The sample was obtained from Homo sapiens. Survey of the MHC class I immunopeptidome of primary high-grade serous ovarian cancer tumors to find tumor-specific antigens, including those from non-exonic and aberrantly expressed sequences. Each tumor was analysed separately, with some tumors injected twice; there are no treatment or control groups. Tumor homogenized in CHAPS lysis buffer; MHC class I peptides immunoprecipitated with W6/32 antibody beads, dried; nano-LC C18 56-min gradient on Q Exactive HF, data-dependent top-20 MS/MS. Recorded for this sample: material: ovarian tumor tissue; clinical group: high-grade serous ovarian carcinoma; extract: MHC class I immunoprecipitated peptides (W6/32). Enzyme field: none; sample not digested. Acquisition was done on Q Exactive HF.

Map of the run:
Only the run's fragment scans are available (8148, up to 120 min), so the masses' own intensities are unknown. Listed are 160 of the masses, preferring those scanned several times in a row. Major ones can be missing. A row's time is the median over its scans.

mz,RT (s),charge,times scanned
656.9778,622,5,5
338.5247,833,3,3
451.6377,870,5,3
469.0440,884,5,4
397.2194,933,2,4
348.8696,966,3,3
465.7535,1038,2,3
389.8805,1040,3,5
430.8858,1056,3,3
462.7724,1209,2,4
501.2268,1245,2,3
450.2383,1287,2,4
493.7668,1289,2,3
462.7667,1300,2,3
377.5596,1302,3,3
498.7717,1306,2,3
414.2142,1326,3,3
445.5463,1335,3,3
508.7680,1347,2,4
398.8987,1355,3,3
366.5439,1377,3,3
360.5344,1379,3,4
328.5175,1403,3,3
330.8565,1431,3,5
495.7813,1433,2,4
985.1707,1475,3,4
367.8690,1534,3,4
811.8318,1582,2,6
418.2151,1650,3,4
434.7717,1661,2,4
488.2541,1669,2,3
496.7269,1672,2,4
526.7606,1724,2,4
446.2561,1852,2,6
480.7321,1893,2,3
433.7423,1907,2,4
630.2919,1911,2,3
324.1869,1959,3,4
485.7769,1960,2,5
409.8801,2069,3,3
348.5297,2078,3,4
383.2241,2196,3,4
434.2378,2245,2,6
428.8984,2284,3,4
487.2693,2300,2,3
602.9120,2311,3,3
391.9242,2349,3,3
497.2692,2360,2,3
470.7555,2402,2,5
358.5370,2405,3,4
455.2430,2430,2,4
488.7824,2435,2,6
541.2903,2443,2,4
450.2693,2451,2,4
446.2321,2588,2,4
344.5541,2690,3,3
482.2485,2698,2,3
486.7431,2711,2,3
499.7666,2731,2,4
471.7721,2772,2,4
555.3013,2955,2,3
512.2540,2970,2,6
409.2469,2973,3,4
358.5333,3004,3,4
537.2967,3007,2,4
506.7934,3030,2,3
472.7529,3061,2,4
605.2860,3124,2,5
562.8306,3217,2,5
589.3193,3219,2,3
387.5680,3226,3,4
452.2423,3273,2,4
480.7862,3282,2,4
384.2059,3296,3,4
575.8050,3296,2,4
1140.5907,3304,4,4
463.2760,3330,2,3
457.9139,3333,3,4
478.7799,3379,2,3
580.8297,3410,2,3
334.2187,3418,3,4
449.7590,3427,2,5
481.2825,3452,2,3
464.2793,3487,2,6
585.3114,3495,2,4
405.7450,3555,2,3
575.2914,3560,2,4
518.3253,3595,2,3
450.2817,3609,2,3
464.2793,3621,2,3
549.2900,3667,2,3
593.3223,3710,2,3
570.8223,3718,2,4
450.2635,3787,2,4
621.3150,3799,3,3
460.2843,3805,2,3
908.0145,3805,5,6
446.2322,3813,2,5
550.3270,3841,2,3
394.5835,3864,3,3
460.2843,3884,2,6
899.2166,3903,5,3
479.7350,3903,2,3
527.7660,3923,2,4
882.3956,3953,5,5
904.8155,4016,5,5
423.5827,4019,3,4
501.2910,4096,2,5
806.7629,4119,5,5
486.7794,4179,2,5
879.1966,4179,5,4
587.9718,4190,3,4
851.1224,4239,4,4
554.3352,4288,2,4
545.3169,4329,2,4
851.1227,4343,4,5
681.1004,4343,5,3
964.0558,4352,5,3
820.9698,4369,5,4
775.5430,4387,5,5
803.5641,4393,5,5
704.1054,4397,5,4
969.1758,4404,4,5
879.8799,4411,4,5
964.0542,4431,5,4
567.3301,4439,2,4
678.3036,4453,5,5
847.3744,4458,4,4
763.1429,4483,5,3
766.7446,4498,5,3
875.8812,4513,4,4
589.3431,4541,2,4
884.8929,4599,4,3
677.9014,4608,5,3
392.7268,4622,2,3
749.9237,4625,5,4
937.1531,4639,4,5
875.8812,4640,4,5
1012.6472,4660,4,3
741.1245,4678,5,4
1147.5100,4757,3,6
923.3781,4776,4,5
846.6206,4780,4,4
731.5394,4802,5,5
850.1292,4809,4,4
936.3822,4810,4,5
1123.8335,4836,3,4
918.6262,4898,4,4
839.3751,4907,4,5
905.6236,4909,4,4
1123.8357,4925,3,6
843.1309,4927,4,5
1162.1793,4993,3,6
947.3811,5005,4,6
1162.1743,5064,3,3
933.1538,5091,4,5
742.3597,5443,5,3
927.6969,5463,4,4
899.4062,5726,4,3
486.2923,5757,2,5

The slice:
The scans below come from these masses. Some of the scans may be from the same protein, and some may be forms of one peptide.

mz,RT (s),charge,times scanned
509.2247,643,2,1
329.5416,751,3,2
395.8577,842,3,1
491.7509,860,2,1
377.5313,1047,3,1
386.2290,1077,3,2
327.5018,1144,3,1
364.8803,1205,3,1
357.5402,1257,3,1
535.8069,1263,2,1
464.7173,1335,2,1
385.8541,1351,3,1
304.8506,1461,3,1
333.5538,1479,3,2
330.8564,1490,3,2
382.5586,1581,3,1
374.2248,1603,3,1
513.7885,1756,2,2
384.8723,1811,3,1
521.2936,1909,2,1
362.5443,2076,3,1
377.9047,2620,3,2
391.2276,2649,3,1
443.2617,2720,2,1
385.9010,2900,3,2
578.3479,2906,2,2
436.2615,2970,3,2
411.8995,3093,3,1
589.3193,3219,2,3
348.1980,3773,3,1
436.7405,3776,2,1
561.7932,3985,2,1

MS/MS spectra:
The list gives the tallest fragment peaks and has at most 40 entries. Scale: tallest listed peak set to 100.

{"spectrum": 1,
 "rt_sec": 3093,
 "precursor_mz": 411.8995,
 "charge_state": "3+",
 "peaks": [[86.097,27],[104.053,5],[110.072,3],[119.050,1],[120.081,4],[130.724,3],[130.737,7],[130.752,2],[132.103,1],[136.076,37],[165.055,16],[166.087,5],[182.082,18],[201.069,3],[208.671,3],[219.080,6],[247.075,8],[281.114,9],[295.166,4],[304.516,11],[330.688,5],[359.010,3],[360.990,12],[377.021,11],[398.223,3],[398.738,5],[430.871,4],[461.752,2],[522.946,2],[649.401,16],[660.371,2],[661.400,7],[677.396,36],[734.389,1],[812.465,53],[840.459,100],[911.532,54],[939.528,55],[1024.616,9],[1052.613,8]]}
Labelled peaks: 182.082 (y1); 295.166 (y2); 677.396 (b5); 840.459 (b6); 939.528 (b7); 1052.613 (b8); 660.371 (b5-NH3); 330.688 (b5-NH3++); 461.752 (b7-NH3++); 649.401 (a5); 812.465 (a6); 911.532 (a7); 1024.616 (a8); 86.097 (L/I immonium); 110.072 (H immonium); 136.076 (Y immonium)
Shortlist:
- RRLNHYVLY	very strong

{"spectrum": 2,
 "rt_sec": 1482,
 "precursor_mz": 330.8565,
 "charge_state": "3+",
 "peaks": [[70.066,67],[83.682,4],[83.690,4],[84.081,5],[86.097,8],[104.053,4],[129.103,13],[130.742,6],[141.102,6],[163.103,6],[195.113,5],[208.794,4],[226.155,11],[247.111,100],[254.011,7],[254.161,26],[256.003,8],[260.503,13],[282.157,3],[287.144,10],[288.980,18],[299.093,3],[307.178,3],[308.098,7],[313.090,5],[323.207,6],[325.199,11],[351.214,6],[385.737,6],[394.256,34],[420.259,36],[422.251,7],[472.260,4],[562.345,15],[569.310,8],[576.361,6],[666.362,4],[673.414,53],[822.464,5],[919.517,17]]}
Labelled peaks: 247.111 (y2); 472.260 (y4); 569.310 (y5); 666.362 (y6); 822.464 (y7); 919.517 (y8); 307.178 (y8+++); 325.199 (b3); 163.103 (b3++); 422.251 (b4); 141.102 (a2); 394.256 (a4); 195.113 (internal PP); 226.155 (internal PK); 254.161 (internal PR); 323.207 (internal PPK); 351.214 (internal PRP); 420.259 (internal PPPK); 673.414 (internal PRPPPK); 70.066 (P immonium); 84.081 (K-NH3 immonium); 104.053 (M immonium)
Shortlist:
- APRPPPKPM	very strong

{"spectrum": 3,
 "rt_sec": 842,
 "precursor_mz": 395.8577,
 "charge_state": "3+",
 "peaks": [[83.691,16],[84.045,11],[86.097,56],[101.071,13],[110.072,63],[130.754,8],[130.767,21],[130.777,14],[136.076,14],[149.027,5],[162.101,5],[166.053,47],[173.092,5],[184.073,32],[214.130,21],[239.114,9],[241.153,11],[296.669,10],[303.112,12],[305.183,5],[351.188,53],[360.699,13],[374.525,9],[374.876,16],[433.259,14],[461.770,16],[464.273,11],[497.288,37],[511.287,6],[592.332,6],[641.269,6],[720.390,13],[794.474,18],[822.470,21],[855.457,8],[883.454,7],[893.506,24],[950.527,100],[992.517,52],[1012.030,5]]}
Labelled peaks: 166.053 (y1); 303.112 (y2); 214.130 (b2); 351.188 (b3); 464.273 (b4); 592.332 (b5); 296.669 (b5++); 720.390 (b6); 360.699 (b6++); 883.454 (b7); 239.114 (y2-CH4SO); 855.457 (a7); 374.525 (p-CH4SO+++); 84.045 (Q-NH3 immonium); 86.097 (L/I immonium); 101.071 (Q immonium); 110.072 (H immonium); 136.076 (Y immonium)
Shortlist:
- GRHIQQYHM(+15.99)	very strong

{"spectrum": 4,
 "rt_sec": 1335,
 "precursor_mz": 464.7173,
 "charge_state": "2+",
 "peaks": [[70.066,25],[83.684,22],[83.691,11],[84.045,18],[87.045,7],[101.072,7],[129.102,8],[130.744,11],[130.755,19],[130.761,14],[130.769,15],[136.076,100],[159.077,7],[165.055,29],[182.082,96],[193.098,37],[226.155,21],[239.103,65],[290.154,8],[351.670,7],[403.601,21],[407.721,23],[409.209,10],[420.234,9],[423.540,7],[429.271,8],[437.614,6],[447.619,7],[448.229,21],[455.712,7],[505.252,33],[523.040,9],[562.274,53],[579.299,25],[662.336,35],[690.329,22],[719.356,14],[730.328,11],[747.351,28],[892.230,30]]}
Labelled peaks: 182.082 (y1); 239.103 (y2); 448.229 (b4); 505.252 (b5); 562.274 (b6); 690.329 (b7); 747.351 (b8); 730.328 (b8-NH3); 420.234 (a4); 662.336 (a7); 719.356 (a8); 455.712 (p-H2O++); 84.045 (Q-NH3 immonium); 101.072 (Q immonium); 136.076 (Y immonium)
Shortlist:
- GRYAGGQGY	very strong

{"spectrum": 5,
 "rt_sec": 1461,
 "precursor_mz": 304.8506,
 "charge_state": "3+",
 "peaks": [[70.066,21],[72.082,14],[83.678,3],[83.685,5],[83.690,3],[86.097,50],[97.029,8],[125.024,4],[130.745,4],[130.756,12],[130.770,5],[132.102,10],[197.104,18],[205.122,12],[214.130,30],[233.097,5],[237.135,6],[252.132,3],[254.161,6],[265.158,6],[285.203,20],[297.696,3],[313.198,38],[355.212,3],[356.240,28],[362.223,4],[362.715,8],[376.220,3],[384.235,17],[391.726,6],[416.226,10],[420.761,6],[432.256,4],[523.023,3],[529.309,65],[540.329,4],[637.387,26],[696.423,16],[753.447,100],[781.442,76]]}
Labelled peaks: 132.102 (y1); 432.256 (y4); 529.309 (y5); 265.158 (y5++); 214.130 (b2); 313.198 (b3); 384.235 (b4); 637.387 (b6); 362.715 (b7++); 781.442 (b8); 197.104 (b2-NH3); 285.203 (a3); 356.240 (a4); 753.447 (a8); 254.161 (internal PR); 70.066 (P immonium); 72.082 (V immonium); 86.097 (L/I immonium)
Shortlist:
- GRVAPRSGL	very strong

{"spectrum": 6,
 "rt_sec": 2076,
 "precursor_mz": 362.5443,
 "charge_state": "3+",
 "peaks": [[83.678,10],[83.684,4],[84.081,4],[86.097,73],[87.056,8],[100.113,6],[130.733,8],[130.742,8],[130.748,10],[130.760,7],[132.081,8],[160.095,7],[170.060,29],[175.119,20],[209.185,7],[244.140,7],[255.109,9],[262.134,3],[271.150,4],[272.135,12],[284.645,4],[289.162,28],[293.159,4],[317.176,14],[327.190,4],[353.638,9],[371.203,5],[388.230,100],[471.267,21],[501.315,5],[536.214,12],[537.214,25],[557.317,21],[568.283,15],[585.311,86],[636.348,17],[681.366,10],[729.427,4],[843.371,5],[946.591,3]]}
Labelled peaks: 175.119 (y1); 289.162 (y2); 388.230 (y3); 501.315 (y4); 244.140 (b2); 471.267 (b4); 585.311 (b5); 293.159 (b5++); 271.150 (y2-H2O); 272.135 (y2-NH3); 371.203 (y3-NH3); 568.283 (b5-NH3); 284.645 (b5-NH3++); 681.366 (b6-NH3); 557.317 (a5); 86.097 (L/I immonium); 87.056 (N immonium)
Shortlist:
- SRLNNIVNR	very strong

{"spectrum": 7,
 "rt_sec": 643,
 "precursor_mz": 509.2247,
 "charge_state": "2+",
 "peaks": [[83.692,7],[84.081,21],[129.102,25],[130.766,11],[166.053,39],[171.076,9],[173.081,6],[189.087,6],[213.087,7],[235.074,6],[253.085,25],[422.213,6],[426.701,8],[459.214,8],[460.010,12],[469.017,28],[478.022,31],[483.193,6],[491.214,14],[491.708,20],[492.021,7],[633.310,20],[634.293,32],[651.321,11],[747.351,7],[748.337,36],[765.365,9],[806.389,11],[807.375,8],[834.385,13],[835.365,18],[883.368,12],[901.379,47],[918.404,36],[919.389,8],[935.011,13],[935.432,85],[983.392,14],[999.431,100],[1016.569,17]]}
Labelled peaks: 166.053 (y1); 253.085 (y2); 651.321 (b6); 765.365 (b7); 426.701 (b8++); 189.087 (y2-CH4SO); 235.074 (y2-H2O); 422.213 (b4-NH3); 633.310 (b6-H2O); 634.293 (b6-NH3); 747.351 (b7-H2O); 748.337 (b7-NH3); 834.385 (b8-H2O); 835.365 (b8-NH3)
Shortlist:
- QPRGPDNSM(+15.99)	strong

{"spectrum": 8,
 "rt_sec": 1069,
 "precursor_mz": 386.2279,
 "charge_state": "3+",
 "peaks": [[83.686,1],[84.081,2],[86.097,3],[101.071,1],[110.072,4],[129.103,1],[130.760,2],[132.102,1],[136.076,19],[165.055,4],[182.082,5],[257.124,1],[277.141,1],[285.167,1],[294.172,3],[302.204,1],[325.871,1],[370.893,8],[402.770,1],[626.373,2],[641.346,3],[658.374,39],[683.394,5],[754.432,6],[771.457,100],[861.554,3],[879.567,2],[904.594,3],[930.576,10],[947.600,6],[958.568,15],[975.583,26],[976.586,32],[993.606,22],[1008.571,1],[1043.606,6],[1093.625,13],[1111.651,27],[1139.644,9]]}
Labelled peaks: 182.082 (y1); 402.770 (b6++); 861.554 (b7); 277.141 (b2-NH3); 958.568 (b8-NH3); 84.081 (K-NH3 immonium); 86.097 (L/I immonium); 110.072 (H immonium); 136.076 (Y immonium)
Shortlist:
- HRLLRKGNY	very strong

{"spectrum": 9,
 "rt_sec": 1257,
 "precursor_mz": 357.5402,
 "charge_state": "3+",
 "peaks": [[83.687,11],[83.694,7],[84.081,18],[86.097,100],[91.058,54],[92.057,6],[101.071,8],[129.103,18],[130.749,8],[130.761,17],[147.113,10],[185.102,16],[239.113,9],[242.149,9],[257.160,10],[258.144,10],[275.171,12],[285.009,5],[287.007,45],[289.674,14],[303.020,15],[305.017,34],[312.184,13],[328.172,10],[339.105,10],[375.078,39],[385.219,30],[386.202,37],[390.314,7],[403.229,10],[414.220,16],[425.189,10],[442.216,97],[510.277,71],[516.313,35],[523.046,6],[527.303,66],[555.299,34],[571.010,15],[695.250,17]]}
Labelled peaks: 147.113 (y1); 275.171 (y2); 403.229 (y3); 516.313 (y4); 328.172 (b3); 442.216 (b4); 555.299 (b5); 129.103 (y1-H2O); 257.160 (y2-H2O); 258.144 (y2-NH3); 385.219 (y3-H2O); 386.202 (y3-NH3); 425.189 (b4-NH3); 414.220 (a4); 527.303 (a5); 84.081 (K-NH3 immonium); 86.097 (L/I immonium); 101.071 (Q immonium)
Shortlist:
- GRNNLIQQK	very strong

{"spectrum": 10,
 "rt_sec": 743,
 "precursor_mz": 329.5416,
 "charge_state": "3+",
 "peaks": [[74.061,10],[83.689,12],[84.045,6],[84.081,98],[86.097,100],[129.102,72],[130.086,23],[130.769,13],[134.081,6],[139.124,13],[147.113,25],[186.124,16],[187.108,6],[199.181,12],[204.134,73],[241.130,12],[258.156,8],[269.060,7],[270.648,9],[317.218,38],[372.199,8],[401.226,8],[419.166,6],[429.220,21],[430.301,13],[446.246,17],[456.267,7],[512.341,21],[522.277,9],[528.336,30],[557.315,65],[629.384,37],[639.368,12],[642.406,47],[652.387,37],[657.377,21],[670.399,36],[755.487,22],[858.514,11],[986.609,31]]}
Labelled peaks: 147.113 (y1); 74.061 (y1++); 204.134 (y2); 317.218 (y3); 430.301 (y4); 258.156 (b2); 372.199 (b3); 429.220 (b4); 557.315 (b5); 670.399 (b6); 129.102 (y1-H2O); 130.086 (y1-NH3); 186.124 (y2-H2O); 187.108 (y2-NH3); 241.130 (b2-NH3); 270.648 (b5-NH3++); 652.387 (b6-H2O); 401.226 (a4); 642.406 (a6); 986.609 (p); 456.267 (internal RNGK); 84.081 (K-NH3 immonium); 86.097 (L/I immonium)
Shortlist:
- TRNGKIIGK	very strong

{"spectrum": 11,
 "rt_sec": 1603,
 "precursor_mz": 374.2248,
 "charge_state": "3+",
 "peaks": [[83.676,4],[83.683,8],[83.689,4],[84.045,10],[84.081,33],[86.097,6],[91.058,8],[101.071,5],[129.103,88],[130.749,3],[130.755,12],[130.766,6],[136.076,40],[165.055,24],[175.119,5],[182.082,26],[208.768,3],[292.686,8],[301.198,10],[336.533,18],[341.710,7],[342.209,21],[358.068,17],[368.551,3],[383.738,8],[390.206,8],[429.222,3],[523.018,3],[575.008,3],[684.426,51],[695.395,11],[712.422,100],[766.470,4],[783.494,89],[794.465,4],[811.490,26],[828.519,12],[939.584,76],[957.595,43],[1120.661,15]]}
Labelled peaks: 182.082 (y1); 292.686 (b5++); 712.422 (b6); 811.490 (b7); 939.584 (b8); 695.395 (b6-NH3); 794.465 (b7-NH3); 684.426 (a6); 783.494 (a7); 368.551 (p-NH3+++); 1120.661 (p); 84.045 (Q-NH3 immonium); 84.081 (K-NH3 immonium); 86.097 (L/I immonium); 101.071 (Q immonium); 136.076 (Y immonium)
Shortlist:
- RRIASQVKY	very strong

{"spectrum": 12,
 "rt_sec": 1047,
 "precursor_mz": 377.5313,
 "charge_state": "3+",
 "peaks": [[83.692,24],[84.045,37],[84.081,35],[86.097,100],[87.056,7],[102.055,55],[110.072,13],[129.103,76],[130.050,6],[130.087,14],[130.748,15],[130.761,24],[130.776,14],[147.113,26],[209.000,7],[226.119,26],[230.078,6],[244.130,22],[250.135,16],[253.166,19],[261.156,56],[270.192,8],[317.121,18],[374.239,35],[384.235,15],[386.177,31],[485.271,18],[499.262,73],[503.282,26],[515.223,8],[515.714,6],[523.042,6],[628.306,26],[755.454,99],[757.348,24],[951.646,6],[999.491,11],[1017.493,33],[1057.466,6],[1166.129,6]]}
Labelled peaks: 147.113 (y1); 261.156 (y2); 374.239 (y3); 503.282 (y4); 1017.493 (y8); 270.192 (b2); 384.235 (b3); 499.262 (b4); 250.135 (b4++); 628.306 (b5); 757.348 (b6); 129.103 (y1-H2O); 130.087 (y1-NH3); 244.130 (y2-NH3); 485.271 (y4-H2O); 999.491 (y8-H2O); 253.166 (b2-NH3); 230.078 (internal ND); 386.177 (internal RND); 515.223 (internal RNDE); 84.045 (E-H2O immonium); 84.081 (K-NH3 immonium); 86.097 (L/I immonium); 87.056 (N immonium); 102.055 (E immonium)
Shortlist:
- IRNDEELNK	very strong

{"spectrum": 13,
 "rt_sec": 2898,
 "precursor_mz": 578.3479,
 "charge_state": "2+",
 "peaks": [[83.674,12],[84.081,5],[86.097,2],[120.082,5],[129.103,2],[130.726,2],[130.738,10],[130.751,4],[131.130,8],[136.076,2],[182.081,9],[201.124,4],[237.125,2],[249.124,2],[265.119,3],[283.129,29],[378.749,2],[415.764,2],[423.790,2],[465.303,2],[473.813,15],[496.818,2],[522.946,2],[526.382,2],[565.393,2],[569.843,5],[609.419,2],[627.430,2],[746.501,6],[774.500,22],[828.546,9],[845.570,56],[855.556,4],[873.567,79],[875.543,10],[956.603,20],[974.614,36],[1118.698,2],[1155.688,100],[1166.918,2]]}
Labelled peaks: 182.081 (y1); 283.129 (y2); 526.382 (b4); 627.430 (b5); 774.500 (b6); 873.567 (b7); 974.614 (b8); 265.119 (y2-H2O); 609.419 (b5-H2O); 378.749 (b6-H2O++); 855.556 (b7-H2O); 956.603 (b8-H2O); 746.501 (a6); 845.570 (a7); 1155.688 (p); 201.124 (internal VT); 249.124 (internal TF); 84.081 (K-NH3 immonium); 86.097 (L/I immonium); 120.082 (F immonium); 136.076 (Y immonium)
Shortlist:
- KRLKTFVTY	very strong

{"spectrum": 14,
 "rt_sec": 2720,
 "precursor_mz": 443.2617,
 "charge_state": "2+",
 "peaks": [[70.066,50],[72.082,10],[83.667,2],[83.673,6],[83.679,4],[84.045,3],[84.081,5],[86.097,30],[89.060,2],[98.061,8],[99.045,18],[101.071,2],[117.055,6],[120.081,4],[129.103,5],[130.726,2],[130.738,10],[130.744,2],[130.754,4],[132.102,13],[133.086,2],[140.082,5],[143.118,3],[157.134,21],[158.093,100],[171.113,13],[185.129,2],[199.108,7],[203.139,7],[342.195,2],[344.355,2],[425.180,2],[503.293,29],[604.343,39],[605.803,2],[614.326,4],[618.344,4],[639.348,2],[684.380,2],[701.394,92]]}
Labelled peaks: 132.102 (y1); 203.139 (y2); 503.293 (y5); 604.343 (y6); 701.394 (y7); 185.129 (b2); 342.195 (b7++); 157.134 (a2); 171.113 (internal PT-CO); 199.108 (internal PT); 70.066 (P immonium); 86.097 (L/I immonium)
Shortlist:
- ALPTGSRAL	strong

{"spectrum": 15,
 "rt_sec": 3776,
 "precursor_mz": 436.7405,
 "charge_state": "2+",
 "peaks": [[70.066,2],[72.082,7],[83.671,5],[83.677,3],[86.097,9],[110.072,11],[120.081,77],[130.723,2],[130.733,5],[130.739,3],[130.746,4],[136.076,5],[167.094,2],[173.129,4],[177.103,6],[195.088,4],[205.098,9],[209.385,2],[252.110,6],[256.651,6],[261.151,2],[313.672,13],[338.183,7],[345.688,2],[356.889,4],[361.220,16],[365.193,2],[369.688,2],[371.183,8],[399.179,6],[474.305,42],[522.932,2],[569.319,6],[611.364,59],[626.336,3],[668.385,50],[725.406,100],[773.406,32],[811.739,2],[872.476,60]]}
Labelled peaks: 361.220 (y3); 474.305 (y4); 611.364 (y5); 668.385 (y6); 725.406 (y7); 205.098 (b2); 399.179 (b4); 369.688 (b7-NH3++); 177.103 (a2); 371.183 (a4); 872.476 (p); 167.094 (internal GH-CO); 195.088 (internal GH); 252.110 (internal GGH); 365.193 (internal GGHI); 72.082 (V immonium); 86.097 (L/I immonium); 110.072 (H immonium); 120.081 (F immonium)
Shortlist:
- FGGHIRSV	strong

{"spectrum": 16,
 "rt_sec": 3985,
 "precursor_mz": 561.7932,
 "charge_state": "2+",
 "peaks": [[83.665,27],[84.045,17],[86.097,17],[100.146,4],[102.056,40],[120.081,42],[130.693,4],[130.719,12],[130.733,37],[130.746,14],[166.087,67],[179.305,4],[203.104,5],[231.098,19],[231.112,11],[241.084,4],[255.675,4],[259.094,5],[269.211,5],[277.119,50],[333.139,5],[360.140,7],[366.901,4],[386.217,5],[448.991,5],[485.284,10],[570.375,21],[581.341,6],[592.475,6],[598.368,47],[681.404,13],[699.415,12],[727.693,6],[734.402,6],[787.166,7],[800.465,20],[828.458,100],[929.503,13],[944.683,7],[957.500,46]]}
Labelled peaks: 166.087 (y1); 386.217 (b3); 485.284 (b4); 598.368 (b5); 699.415 (b6); 828.458 (b7); 957.500 (b8); 277.119 (y2-H2O); 581.341 (b5-NH3); 681.404 (b6-H2O); 570.375 (a5); 800.465 (a7); 929.503 (a8); 203.104 (internal TE-CO); 231.098 (internal TE); 241.084 (internal EE-H2O); 259.094 (internal EE); 360.140 (internal TEE); 84.045 (E-H2O immonium); 86.097 (L/I immonium); 102.056 (E immonium); 120.081 (F immonium)
Shortlist:
- QRTVITEEF	very strong

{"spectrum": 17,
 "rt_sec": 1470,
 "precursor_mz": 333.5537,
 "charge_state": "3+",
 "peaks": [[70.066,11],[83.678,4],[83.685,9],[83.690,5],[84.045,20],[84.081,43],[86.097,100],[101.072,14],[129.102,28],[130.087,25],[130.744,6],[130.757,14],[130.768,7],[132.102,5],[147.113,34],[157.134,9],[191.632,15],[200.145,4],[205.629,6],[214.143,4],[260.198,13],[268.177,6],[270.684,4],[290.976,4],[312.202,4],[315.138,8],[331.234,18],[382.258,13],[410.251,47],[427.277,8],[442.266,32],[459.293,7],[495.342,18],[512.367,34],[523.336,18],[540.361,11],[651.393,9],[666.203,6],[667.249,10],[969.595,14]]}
Labelled peaks: 147.113 (y1); 260.198 (y2); 331.234 (y3); 459.293 (y4); 427.277 (b4); 214.143 (b4++); 540.361 (b5); 270.684 (b5++); 129.102 (y1-H2O); 130.087 (y1-NH3); 442.266 (y4-NH3); 268.177 (b2-NH3); 410.251 (b4-NH3); 205.629 (b4-NH3++); 523.336 (b5-NH3); 651.393 (b6-NH3); 512.367 (a5); 84.045 (Q-NH3 immonium); 84.081 (K-NH3 immonium); 86.097 (L/I immonium); 101.072 (Q immonium)
Shortlist:
- KRAALQALK	very strong

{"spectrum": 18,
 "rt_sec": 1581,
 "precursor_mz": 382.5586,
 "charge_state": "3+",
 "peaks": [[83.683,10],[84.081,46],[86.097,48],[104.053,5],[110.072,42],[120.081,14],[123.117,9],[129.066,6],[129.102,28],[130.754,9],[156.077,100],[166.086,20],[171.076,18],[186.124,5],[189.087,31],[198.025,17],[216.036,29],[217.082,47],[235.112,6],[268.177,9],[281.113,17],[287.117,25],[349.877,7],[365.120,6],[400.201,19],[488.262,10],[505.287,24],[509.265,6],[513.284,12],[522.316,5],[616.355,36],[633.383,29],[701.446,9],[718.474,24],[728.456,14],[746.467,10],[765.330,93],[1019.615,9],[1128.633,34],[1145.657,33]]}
Labelled peaks: 156.077 (y1); 287.117 (y2); 400.201 (y3); 513.284 (y4); 505.287 (b4); 633.383 (b5); 746.467 (b6); 268.177 (b2-NH3); 488.262 (b4-NH3); 616.355 (b5-NH3); 728.456 (b6-H2O); 718.474 (a6); 1145.657 (p); 186.124 (internal GK); 84.081 (K-NH3 immonium); 86.097 (L/I immonium); 104.053 (M immonium); 110.072 (H immonium)
Shortlist:
- KRYGKILMH	very strong

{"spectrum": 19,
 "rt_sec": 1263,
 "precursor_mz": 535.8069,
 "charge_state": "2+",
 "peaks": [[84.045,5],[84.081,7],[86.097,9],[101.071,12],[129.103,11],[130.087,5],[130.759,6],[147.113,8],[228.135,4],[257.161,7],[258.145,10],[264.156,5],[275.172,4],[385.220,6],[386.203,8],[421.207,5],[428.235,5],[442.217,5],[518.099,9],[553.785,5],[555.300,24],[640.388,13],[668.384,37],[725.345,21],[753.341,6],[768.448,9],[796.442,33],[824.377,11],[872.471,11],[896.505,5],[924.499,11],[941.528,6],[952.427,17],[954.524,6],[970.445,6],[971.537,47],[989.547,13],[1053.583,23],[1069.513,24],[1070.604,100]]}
The same neutral mass as scan 9, at another charge and at about the same time. Recurring here: scan 9's b4, b5, y1 and y2.
Labelled peaks: 147.113 (y1); 275.172 (y2); 442.217 (b4); 555.300 (b5); 668.384 (b6); 796.442 (b7); 924.499 (b8); 129.103 (y1-H2O); 130.087 (y1-NH3); 257.161 (y2-H2O); 258.145 (y2-NH3); 385.220 (y3-H2O); 386.203 (y3-NH3); 640.388 (a6); 768.448 (a7); 896.505 (a8); 1070.604 (p); 84.045 (Q-NH3 immonium); 84.081 (K-NH3 immonium); 86.097 (L/I immonium); 101.071 (Q immonium)
Shortlist:
- GRNNLIQQK	very strong

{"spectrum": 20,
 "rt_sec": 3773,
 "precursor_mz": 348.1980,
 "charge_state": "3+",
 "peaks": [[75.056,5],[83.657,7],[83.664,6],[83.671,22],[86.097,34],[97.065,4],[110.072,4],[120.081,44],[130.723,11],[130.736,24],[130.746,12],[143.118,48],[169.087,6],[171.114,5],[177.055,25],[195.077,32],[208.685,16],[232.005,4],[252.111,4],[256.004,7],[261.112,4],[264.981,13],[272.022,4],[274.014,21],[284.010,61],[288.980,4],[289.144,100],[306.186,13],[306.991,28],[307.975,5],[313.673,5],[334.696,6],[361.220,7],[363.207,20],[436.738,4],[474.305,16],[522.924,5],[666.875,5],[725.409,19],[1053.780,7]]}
Relative to scan 15, the neutral mass is about 170.11 Da heavier. Shared peaks include that scan's y3, y4 and y7.
Labelled peaks: 361.220 (y3); 474.305 (y4); 306.186 (y5++); 334.696 (y6++); 725.409 (y7); 363.207 (y7++); 436.738 (y8++); 171.114 (b2); 143.118 (a2); 252.111 (internal GGH); 86.097 (L/I immonium); 110.072 (H immonium); 120.081 (F immonium)
Shortlist:
- GIFGGHIRSV	very strong

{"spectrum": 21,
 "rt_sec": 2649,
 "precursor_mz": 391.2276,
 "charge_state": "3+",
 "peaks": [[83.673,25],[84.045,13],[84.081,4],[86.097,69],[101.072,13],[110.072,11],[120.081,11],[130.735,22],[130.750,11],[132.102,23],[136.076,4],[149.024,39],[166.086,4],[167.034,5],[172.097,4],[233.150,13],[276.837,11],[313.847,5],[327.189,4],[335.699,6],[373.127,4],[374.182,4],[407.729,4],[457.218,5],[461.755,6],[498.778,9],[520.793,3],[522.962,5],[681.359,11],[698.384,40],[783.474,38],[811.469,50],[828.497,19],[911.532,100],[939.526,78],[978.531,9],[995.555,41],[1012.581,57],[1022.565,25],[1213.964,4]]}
Labelled peaks: 132.102 (y1); 233.150 (y2); 698.384 (b5); 811.469 (b6); 939.526 (b7); 520.793 (b8++); 681.359 (b5-NH3); 461.755 (b7-NH3++); 1022.565 (b8-H2O); 783.474 (a6); 911.532 (a7); 84.045 (Q-NH3 immonium); 86.097 (L/I immonium); 101.072 (Q immonium); 110.072 (H immonium); 120.081 (F immonium)
Shortlist:
- TRFRHLQTL	very strong

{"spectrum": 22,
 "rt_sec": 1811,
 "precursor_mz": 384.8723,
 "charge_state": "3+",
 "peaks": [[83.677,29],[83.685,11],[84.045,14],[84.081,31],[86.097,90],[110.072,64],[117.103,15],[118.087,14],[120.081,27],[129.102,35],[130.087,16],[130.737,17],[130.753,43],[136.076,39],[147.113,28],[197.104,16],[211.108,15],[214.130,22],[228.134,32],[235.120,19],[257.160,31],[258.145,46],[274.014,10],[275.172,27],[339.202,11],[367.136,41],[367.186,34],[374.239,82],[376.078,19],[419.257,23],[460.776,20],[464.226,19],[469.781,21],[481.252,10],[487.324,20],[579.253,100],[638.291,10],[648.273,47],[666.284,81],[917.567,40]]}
Labelled peaks: 147.113 (y1); 275.172 (y2); 374.239 (y3); 487.324 (y4); 214.130 (b2); 464.226 (b4); 579.253 (b5); 666.284 (b6); 129.102 (y1-H2O); 130.087 (y1-NH3); 257.160 (y2-H2O); 258.145 (y2-NH3); 197.104 (b2-NH3); 648.273 (b6-H2O); 638.291 (a6); 228.134 (internal VQ); 84.045 (Q-NH3 immonium); 84.081 (K-NH3 immonium); 86.097 (L/I immonium); 136.076 (Y immonium)
Shortlist:
- GRYSDSLVQK	very strong

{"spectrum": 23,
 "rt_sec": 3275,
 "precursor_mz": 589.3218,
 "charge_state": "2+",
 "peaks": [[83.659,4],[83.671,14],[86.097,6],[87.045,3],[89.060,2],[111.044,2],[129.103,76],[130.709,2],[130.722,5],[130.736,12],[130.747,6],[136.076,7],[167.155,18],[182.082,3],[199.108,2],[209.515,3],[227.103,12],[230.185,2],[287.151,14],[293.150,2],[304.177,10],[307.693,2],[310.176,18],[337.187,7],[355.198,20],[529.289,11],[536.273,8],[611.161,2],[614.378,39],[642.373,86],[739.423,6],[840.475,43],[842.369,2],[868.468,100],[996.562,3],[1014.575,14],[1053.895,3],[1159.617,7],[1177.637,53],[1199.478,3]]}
Labelled peaks: 182.082 (y1); 310.176 (y2); 536.273 (y4); 304.177 (b2); 529.289 (b5); 642.373 (b6); 739.423 (b7); 868.468 (b8); 996.562 (b9); 293.150 (y2-NH3); 287.151 (b2-NH3); 614.378 (a6); 840.475 (a8); 1177.637 (p); 199.108 (internal PE-CO); 227.103 (internal PE); 337.187 (internal PEK-H2O); 355.198 (internal PEK); 86.097 (L/I immonium); 136.076 (Y immonium)
Shortlist:
- FRPAGLPEKY	very strong

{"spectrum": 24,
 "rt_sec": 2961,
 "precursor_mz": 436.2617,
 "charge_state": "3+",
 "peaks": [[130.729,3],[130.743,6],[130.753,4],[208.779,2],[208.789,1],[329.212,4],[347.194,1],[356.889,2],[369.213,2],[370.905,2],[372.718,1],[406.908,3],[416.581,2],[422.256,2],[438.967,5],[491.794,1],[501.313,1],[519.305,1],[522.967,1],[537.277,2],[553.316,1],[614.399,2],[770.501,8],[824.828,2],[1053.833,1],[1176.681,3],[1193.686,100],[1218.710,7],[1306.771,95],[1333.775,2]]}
Labelled peaks: 501.313 (y4); 614.399 (y5); 770.501 (y6); 491.794 (y8++); 422.256 (b4); 537.277 (b5); 347.194 (b6++); 1218.710 (y10-NH3); 1306.771 (p)
Shortlist:
- APRPDRLVNRL	strong

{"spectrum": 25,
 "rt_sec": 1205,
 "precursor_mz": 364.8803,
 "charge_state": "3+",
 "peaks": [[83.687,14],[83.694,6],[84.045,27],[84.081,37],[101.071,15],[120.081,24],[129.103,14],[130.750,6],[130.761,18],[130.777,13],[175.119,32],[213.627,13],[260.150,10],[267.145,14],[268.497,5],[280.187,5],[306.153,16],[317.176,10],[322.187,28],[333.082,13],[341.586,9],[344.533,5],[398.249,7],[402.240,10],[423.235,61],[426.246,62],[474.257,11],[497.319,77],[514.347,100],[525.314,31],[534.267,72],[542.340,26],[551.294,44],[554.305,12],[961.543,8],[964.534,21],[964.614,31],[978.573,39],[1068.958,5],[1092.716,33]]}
Labelled peaks: 175.119 (y1); 322.187 (y2); 423.235 (y3); 551.294 (y4); 964.534 (y8); 542.340 (b5); 534.267 (y4-NH3); 267.145 (y4-H2O++); 474.257 (y8-NH3++); 426.246 (b4-NH3); 213.627 (b4-NH3++); 525.314 (b5-NH3); 514.347 (a5); 84.045 (Q-NH3 immonium); 84.081 (K-NH3 immonium); 101.071 (Q immonium); 120.081 (F immonium)
Shortlist:
- KRTGVQTFR	very strong

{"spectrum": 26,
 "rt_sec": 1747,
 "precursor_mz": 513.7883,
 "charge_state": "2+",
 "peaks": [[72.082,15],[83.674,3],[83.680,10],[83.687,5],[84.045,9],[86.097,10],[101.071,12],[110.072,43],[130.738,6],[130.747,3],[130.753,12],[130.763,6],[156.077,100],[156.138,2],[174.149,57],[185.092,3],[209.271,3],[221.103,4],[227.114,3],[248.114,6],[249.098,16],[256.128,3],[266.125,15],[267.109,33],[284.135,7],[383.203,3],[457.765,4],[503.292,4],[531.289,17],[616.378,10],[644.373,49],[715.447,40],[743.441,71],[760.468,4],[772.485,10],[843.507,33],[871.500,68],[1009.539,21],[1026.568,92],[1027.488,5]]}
Labelled peaks: 156.077 (y1); 284.135 (y2); 383.203 (y3); 531.289 (b5); 644.373 (b6); 743.441 (b7); 871.500 (b8); 266.125 (y2-H2O); 267.109 (y2-NH3); 227.114 (b2-NH3); 503.292 (a5); 616.378 (a6); 715.447 (a7); 843.507 (a8); 1026.568 (p); 72.082 (V immonium); 84.045 (Q-NH3 immonium); 86.097 (L/I immonium); 101.071 (Q immonium); 110.072 (H immonium)
Shortlist:
- SRSSILVQH	very strong

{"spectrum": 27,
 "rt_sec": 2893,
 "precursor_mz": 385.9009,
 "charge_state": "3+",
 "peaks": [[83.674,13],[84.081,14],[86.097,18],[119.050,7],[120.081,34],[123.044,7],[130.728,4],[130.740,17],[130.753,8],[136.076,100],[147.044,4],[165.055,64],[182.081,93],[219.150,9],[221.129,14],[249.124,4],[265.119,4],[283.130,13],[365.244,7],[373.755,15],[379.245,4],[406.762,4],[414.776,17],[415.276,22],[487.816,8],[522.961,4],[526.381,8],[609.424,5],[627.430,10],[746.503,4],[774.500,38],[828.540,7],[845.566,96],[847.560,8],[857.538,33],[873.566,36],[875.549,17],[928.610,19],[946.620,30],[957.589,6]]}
The same neutral mass as scan 13, in a different charge state and at about the same time. Recurring here: scan 13's b4, b5, b6, b7, y1 and y2.
Labelled peaks: 182.081 (y1); 283.130 (y2); 526.381 (b4); 627.430 (b5); 774.500 (b6); 873.566 (b7); 487.816 (b8++); 265.119 (y2-H2O); 609.424 (b5-H2O); 379.245 (b6-NH3++); 957.589 (b8-NH3); 746.503 (a6); 221.129 (internal TF-CO); 249.124 (internal TF); 84.081 (K-NH3 immonium); 86.097 (L/I immonium); 120.081 (F immonium); 136.076 (Y immonium)
Shortlist:
- KRLKTFVTY	very strong

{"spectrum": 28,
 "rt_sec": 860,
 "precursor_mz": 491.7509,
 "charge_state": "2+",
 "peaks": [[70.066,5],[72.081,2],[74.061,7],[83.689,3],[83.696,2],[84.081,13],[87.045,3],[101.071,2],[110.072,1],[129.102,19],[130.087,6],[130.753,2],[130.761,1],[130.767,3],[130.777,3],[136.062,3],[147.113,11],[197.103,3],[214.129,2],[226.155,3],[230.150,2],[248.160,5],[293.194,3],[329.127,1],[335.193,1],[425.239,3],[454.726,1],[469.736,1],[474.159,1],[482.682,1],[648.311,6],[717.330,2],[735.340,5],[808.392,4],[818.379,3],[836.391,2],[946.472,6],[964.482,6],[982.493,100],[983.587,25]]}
Labelled peaks: 147.113 (y1); 248.160 (y2); 335.193 (y3); 214.129 (b2); 648.311 (b6); 735.340 (b7); 836.391 (b8); 129.102 (y1-H2O); 130.087 (y1-NH3); 230.150 (y2-H2O); 454.726 (y8-NH3++); 197.103 (b2-NH3); 717.330 (b7-H2O); 818.379 (b8-H2O); 808.392 (a8); 982.493 (p); 74.061 (T immonium); 84.081 (K-NH3 immonium)
Shortlist:
- GRFEGTSTK	very strong

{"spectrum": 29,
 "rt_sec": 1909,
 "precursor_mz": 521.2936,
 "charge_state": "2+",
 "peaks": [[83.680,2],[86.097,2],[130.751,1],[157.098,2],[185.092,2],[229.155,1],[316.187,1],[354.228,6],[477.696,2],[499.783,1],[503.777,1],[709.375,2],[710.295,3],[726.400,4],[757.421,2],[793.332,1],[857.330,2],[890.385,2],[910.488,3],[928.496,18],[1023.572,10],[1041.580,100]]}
Labelled peaks: none
Shortlist: unassigned

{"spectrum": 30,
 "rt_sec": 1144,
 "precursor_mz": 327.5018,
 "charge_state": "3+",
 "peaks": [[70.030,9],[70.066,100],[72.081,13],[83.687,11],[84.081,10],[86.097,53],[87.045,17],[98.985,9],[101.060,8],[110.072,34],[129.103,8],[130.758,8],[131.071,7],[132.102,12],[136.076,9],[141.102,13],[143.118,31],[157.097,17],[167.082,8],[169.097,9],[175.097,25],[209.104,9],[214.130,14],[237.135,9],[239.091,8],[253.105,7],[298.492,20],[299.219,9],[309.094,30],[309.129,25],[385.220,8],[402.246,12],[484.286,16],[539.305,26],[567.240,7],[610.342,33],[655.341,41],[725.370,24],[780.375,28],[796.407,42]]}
Labelled peaks: 132.102 (y1); 402.246 (y3); 539.305 (y4); 610.342 (y5); 725.370 (y6); 796.407 (y7); 298.492 (y8+++); 385.220 (y3-NH3); 167.082 (b2-H2O); 157.097 (a2); 141.102 (internal PA-CO); 169.097 (internal PA); 209.104 (internal AH); 70.066 (P immonium); 86.097 (L/I immonium); 110.072 (H immonium)
Shortlist:
- SPADAHRNL	very strong

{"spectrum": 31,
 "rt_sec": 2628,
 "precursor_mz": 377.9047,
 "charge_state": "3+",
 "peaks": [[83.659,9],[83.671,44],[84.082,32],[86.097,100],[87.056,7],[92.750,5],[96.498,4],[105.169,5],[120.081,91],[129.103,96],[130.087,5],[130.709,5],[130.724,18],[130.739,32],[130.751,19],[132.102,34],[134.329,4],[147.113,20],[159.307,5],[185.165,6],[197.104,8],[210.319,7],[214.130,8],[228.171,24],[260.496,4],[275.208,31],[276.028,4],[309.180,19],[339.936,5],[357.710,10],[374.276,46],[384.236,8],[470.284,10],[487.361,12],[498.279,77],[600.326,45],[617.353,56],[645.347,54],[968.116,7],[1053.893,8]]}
Labelled peaks: 147.113 (y1); 275.208 (y2); 374.276 (y3); 487.361 (y4); 214.130 (b2); 384.236 (b4); 498.279 (b5); 645.347 (b6); 129.103 (y1-H2O); 130.087 (y1-NH3); 197.104 (b2-NH3); 470.284 (a5); 617.353 (a6); 228.171 (internal VK); 84.082 (K-NH3 immonium); 86.097 (L/I immonium); 87.056 (N immonium); 120.081 (F immonium)
Shortlist:
- GRIGNFIVKK	very strong

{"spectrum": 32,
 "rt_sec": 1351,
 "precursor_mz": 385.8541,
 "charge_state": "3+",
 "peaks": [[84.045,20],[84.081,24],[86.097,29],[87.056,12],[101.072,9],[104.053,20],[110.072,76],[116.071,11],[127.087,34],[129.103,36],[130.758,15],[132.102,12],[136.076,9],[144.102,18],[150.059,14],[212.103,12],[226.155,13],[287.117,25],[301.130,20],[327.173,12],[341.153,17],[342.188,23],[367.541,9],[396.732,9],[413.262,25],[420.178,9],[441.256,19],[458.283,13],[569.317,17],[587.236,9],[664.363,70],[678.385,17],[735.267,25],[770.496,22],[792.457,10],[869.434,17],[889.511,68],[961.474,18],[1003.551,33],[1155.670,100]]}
Labelled peaks: 150.059 (y1); 287.117 (y2); 587.236 (y4); 342.188 (b3); 441.256 (b4); 569.317 (b5); 869.434 (b7); 413.262 (a4); 84.045 (Q-NH3 immonium); 87.056 (N immonium); 101.072 (Q immonium); 104.053 (M immonium); 110.072 (H immonium); 136.076 (Y immonium)
Shortlist:
- ARNVQHYHM	very strong
Further peaks fit a co-eluting peptide: GPNPKSSRTTL (3+), giving 132.102 (y1); 664.363 (y6); 792.457 (y7); 889.511 (y8); 1003.551 (y9)

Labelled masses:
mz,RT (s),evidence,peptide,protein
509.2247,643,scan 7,QPRGPDNSM(+15.99),CSDE1
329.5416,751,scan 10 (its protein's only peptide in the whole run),TRNGKIIGK,SPRYD3 (rests on one peptide)
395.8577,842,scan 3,GRHIQQYHM(+15.99),OS9
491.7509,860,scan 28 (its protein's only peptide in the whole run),GRFEGTSTK,CHRNA5 (rests on one peptide)
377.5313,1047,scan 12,IRNDEELNK,H2AC4 (or a close relative)
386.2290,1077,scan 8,HRLLRKGNY,H2AC4 (or a close relative)
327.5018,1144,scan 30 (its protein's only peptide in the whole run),SPADAHRNL,NLRP2 (rests on one peptide)
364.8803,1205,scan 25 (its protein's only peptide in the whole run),KRTGVQTFR,COPA (rests on one peptide)
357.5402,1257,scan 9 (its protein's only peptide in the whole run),GRNNLIQQK,MBNL1 (or a close relative) (rests on one peptide)
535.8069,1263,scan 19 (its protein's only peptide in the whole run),GRNNLIQQK,MBNL1 (or a close relative) (rests on one peptide)
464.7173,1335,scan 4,GRYAGGQGY,MYCBP2
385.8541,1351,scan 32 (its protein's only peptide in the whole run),ARNVQHYHM,PGLYRP1 (rests on one peptide)
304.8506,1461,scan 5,GRVAPRSGL,DUT
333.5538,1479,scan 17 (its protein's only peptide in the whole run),KRAALQALK,CHMP4B (or a close relative) (rests on one peptide)
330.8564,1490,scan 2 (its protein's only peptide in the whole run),APRPPPKPM,RPS26P11 (or a close relative) (rests on one peptide)
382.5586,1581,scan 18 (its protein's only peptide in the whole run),KRYGKILMH,VPS11 (rests on one peptide)
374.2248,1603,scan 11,RRIASQVKY,VWF
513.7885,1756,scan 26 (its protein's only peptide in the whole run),SRSSILVQH,ZNF24 (rests on one peptide)
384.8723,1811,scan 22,GRYSDSLVQK,MSH6
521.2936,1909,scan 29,unknown,-
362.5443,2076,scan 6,SRLNNIVNR,BCL6
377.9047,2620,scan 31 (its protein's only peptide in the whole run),GRIGNFIVKK,SORD (rests on one peptide)
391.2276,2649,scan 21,TRFRHLQTL,BCL6 (or a close relative)
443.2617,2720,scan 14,ALPTGSRAL,MYCBP2
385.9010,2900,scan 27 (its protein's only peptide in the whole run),KRLKTFVTY,NAIP (rests on one peptide)
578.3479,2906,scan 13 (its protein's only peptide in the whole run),KRLKTFVTY,NAIP (rests on one peptide)
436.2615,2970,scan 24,APRPDRLVNRL,CSDE1
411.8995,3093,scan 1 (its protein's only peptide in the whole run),RRLNHYVLY,PSMD3 (rests on one peptide)
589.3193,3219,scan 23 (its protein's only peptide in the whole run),FRPAGLPEKY,SAA1 (or a close relative) (rests on one peptide)
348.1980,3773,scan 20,GIFGGHIRSV,USP10
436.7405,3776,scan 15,FGGHIRSV,USP10
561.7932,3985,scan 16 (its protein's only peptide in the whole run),QRTVITEEF,FUBP3 (rests on one peptide)

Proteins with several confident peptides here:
- Scans 4 and 14: 2 peptides of E3 ubiquitin-protein ligase MYCBP2 (MYCBP2, O75592). These scans cover residues 1177-1185 and 3264-3272 of its 4678 residues.
- Scans 6 and 21: 2 peptides of B-cell lymphoma 6 protein (BCL6, P41182). These scans cover residues 444-452 and 637-645 of its 706 residues. 1 of the peptides could also come from a close relative.
- Scans 7 and 24: 2 peptides of Cold shock domain-containing protein E1 (CSDE1, O75534). These scans cover residues 747-757 and 775-783 of its 798 residues.
- Scans 8 and 12: 2 peptides of Histone H2A type 1-B/E (H2AC4, P04908). These scans cover residues 32-40 and 88-96 of its 130 residues. Each could also come from a close relative.
- Scans 15 and 20: 2 peptides of Ubiquitin carboxyl-terminal hydrolase 10 (USP10, Q14694). These scans cover residues 604-613 of its 798 residues.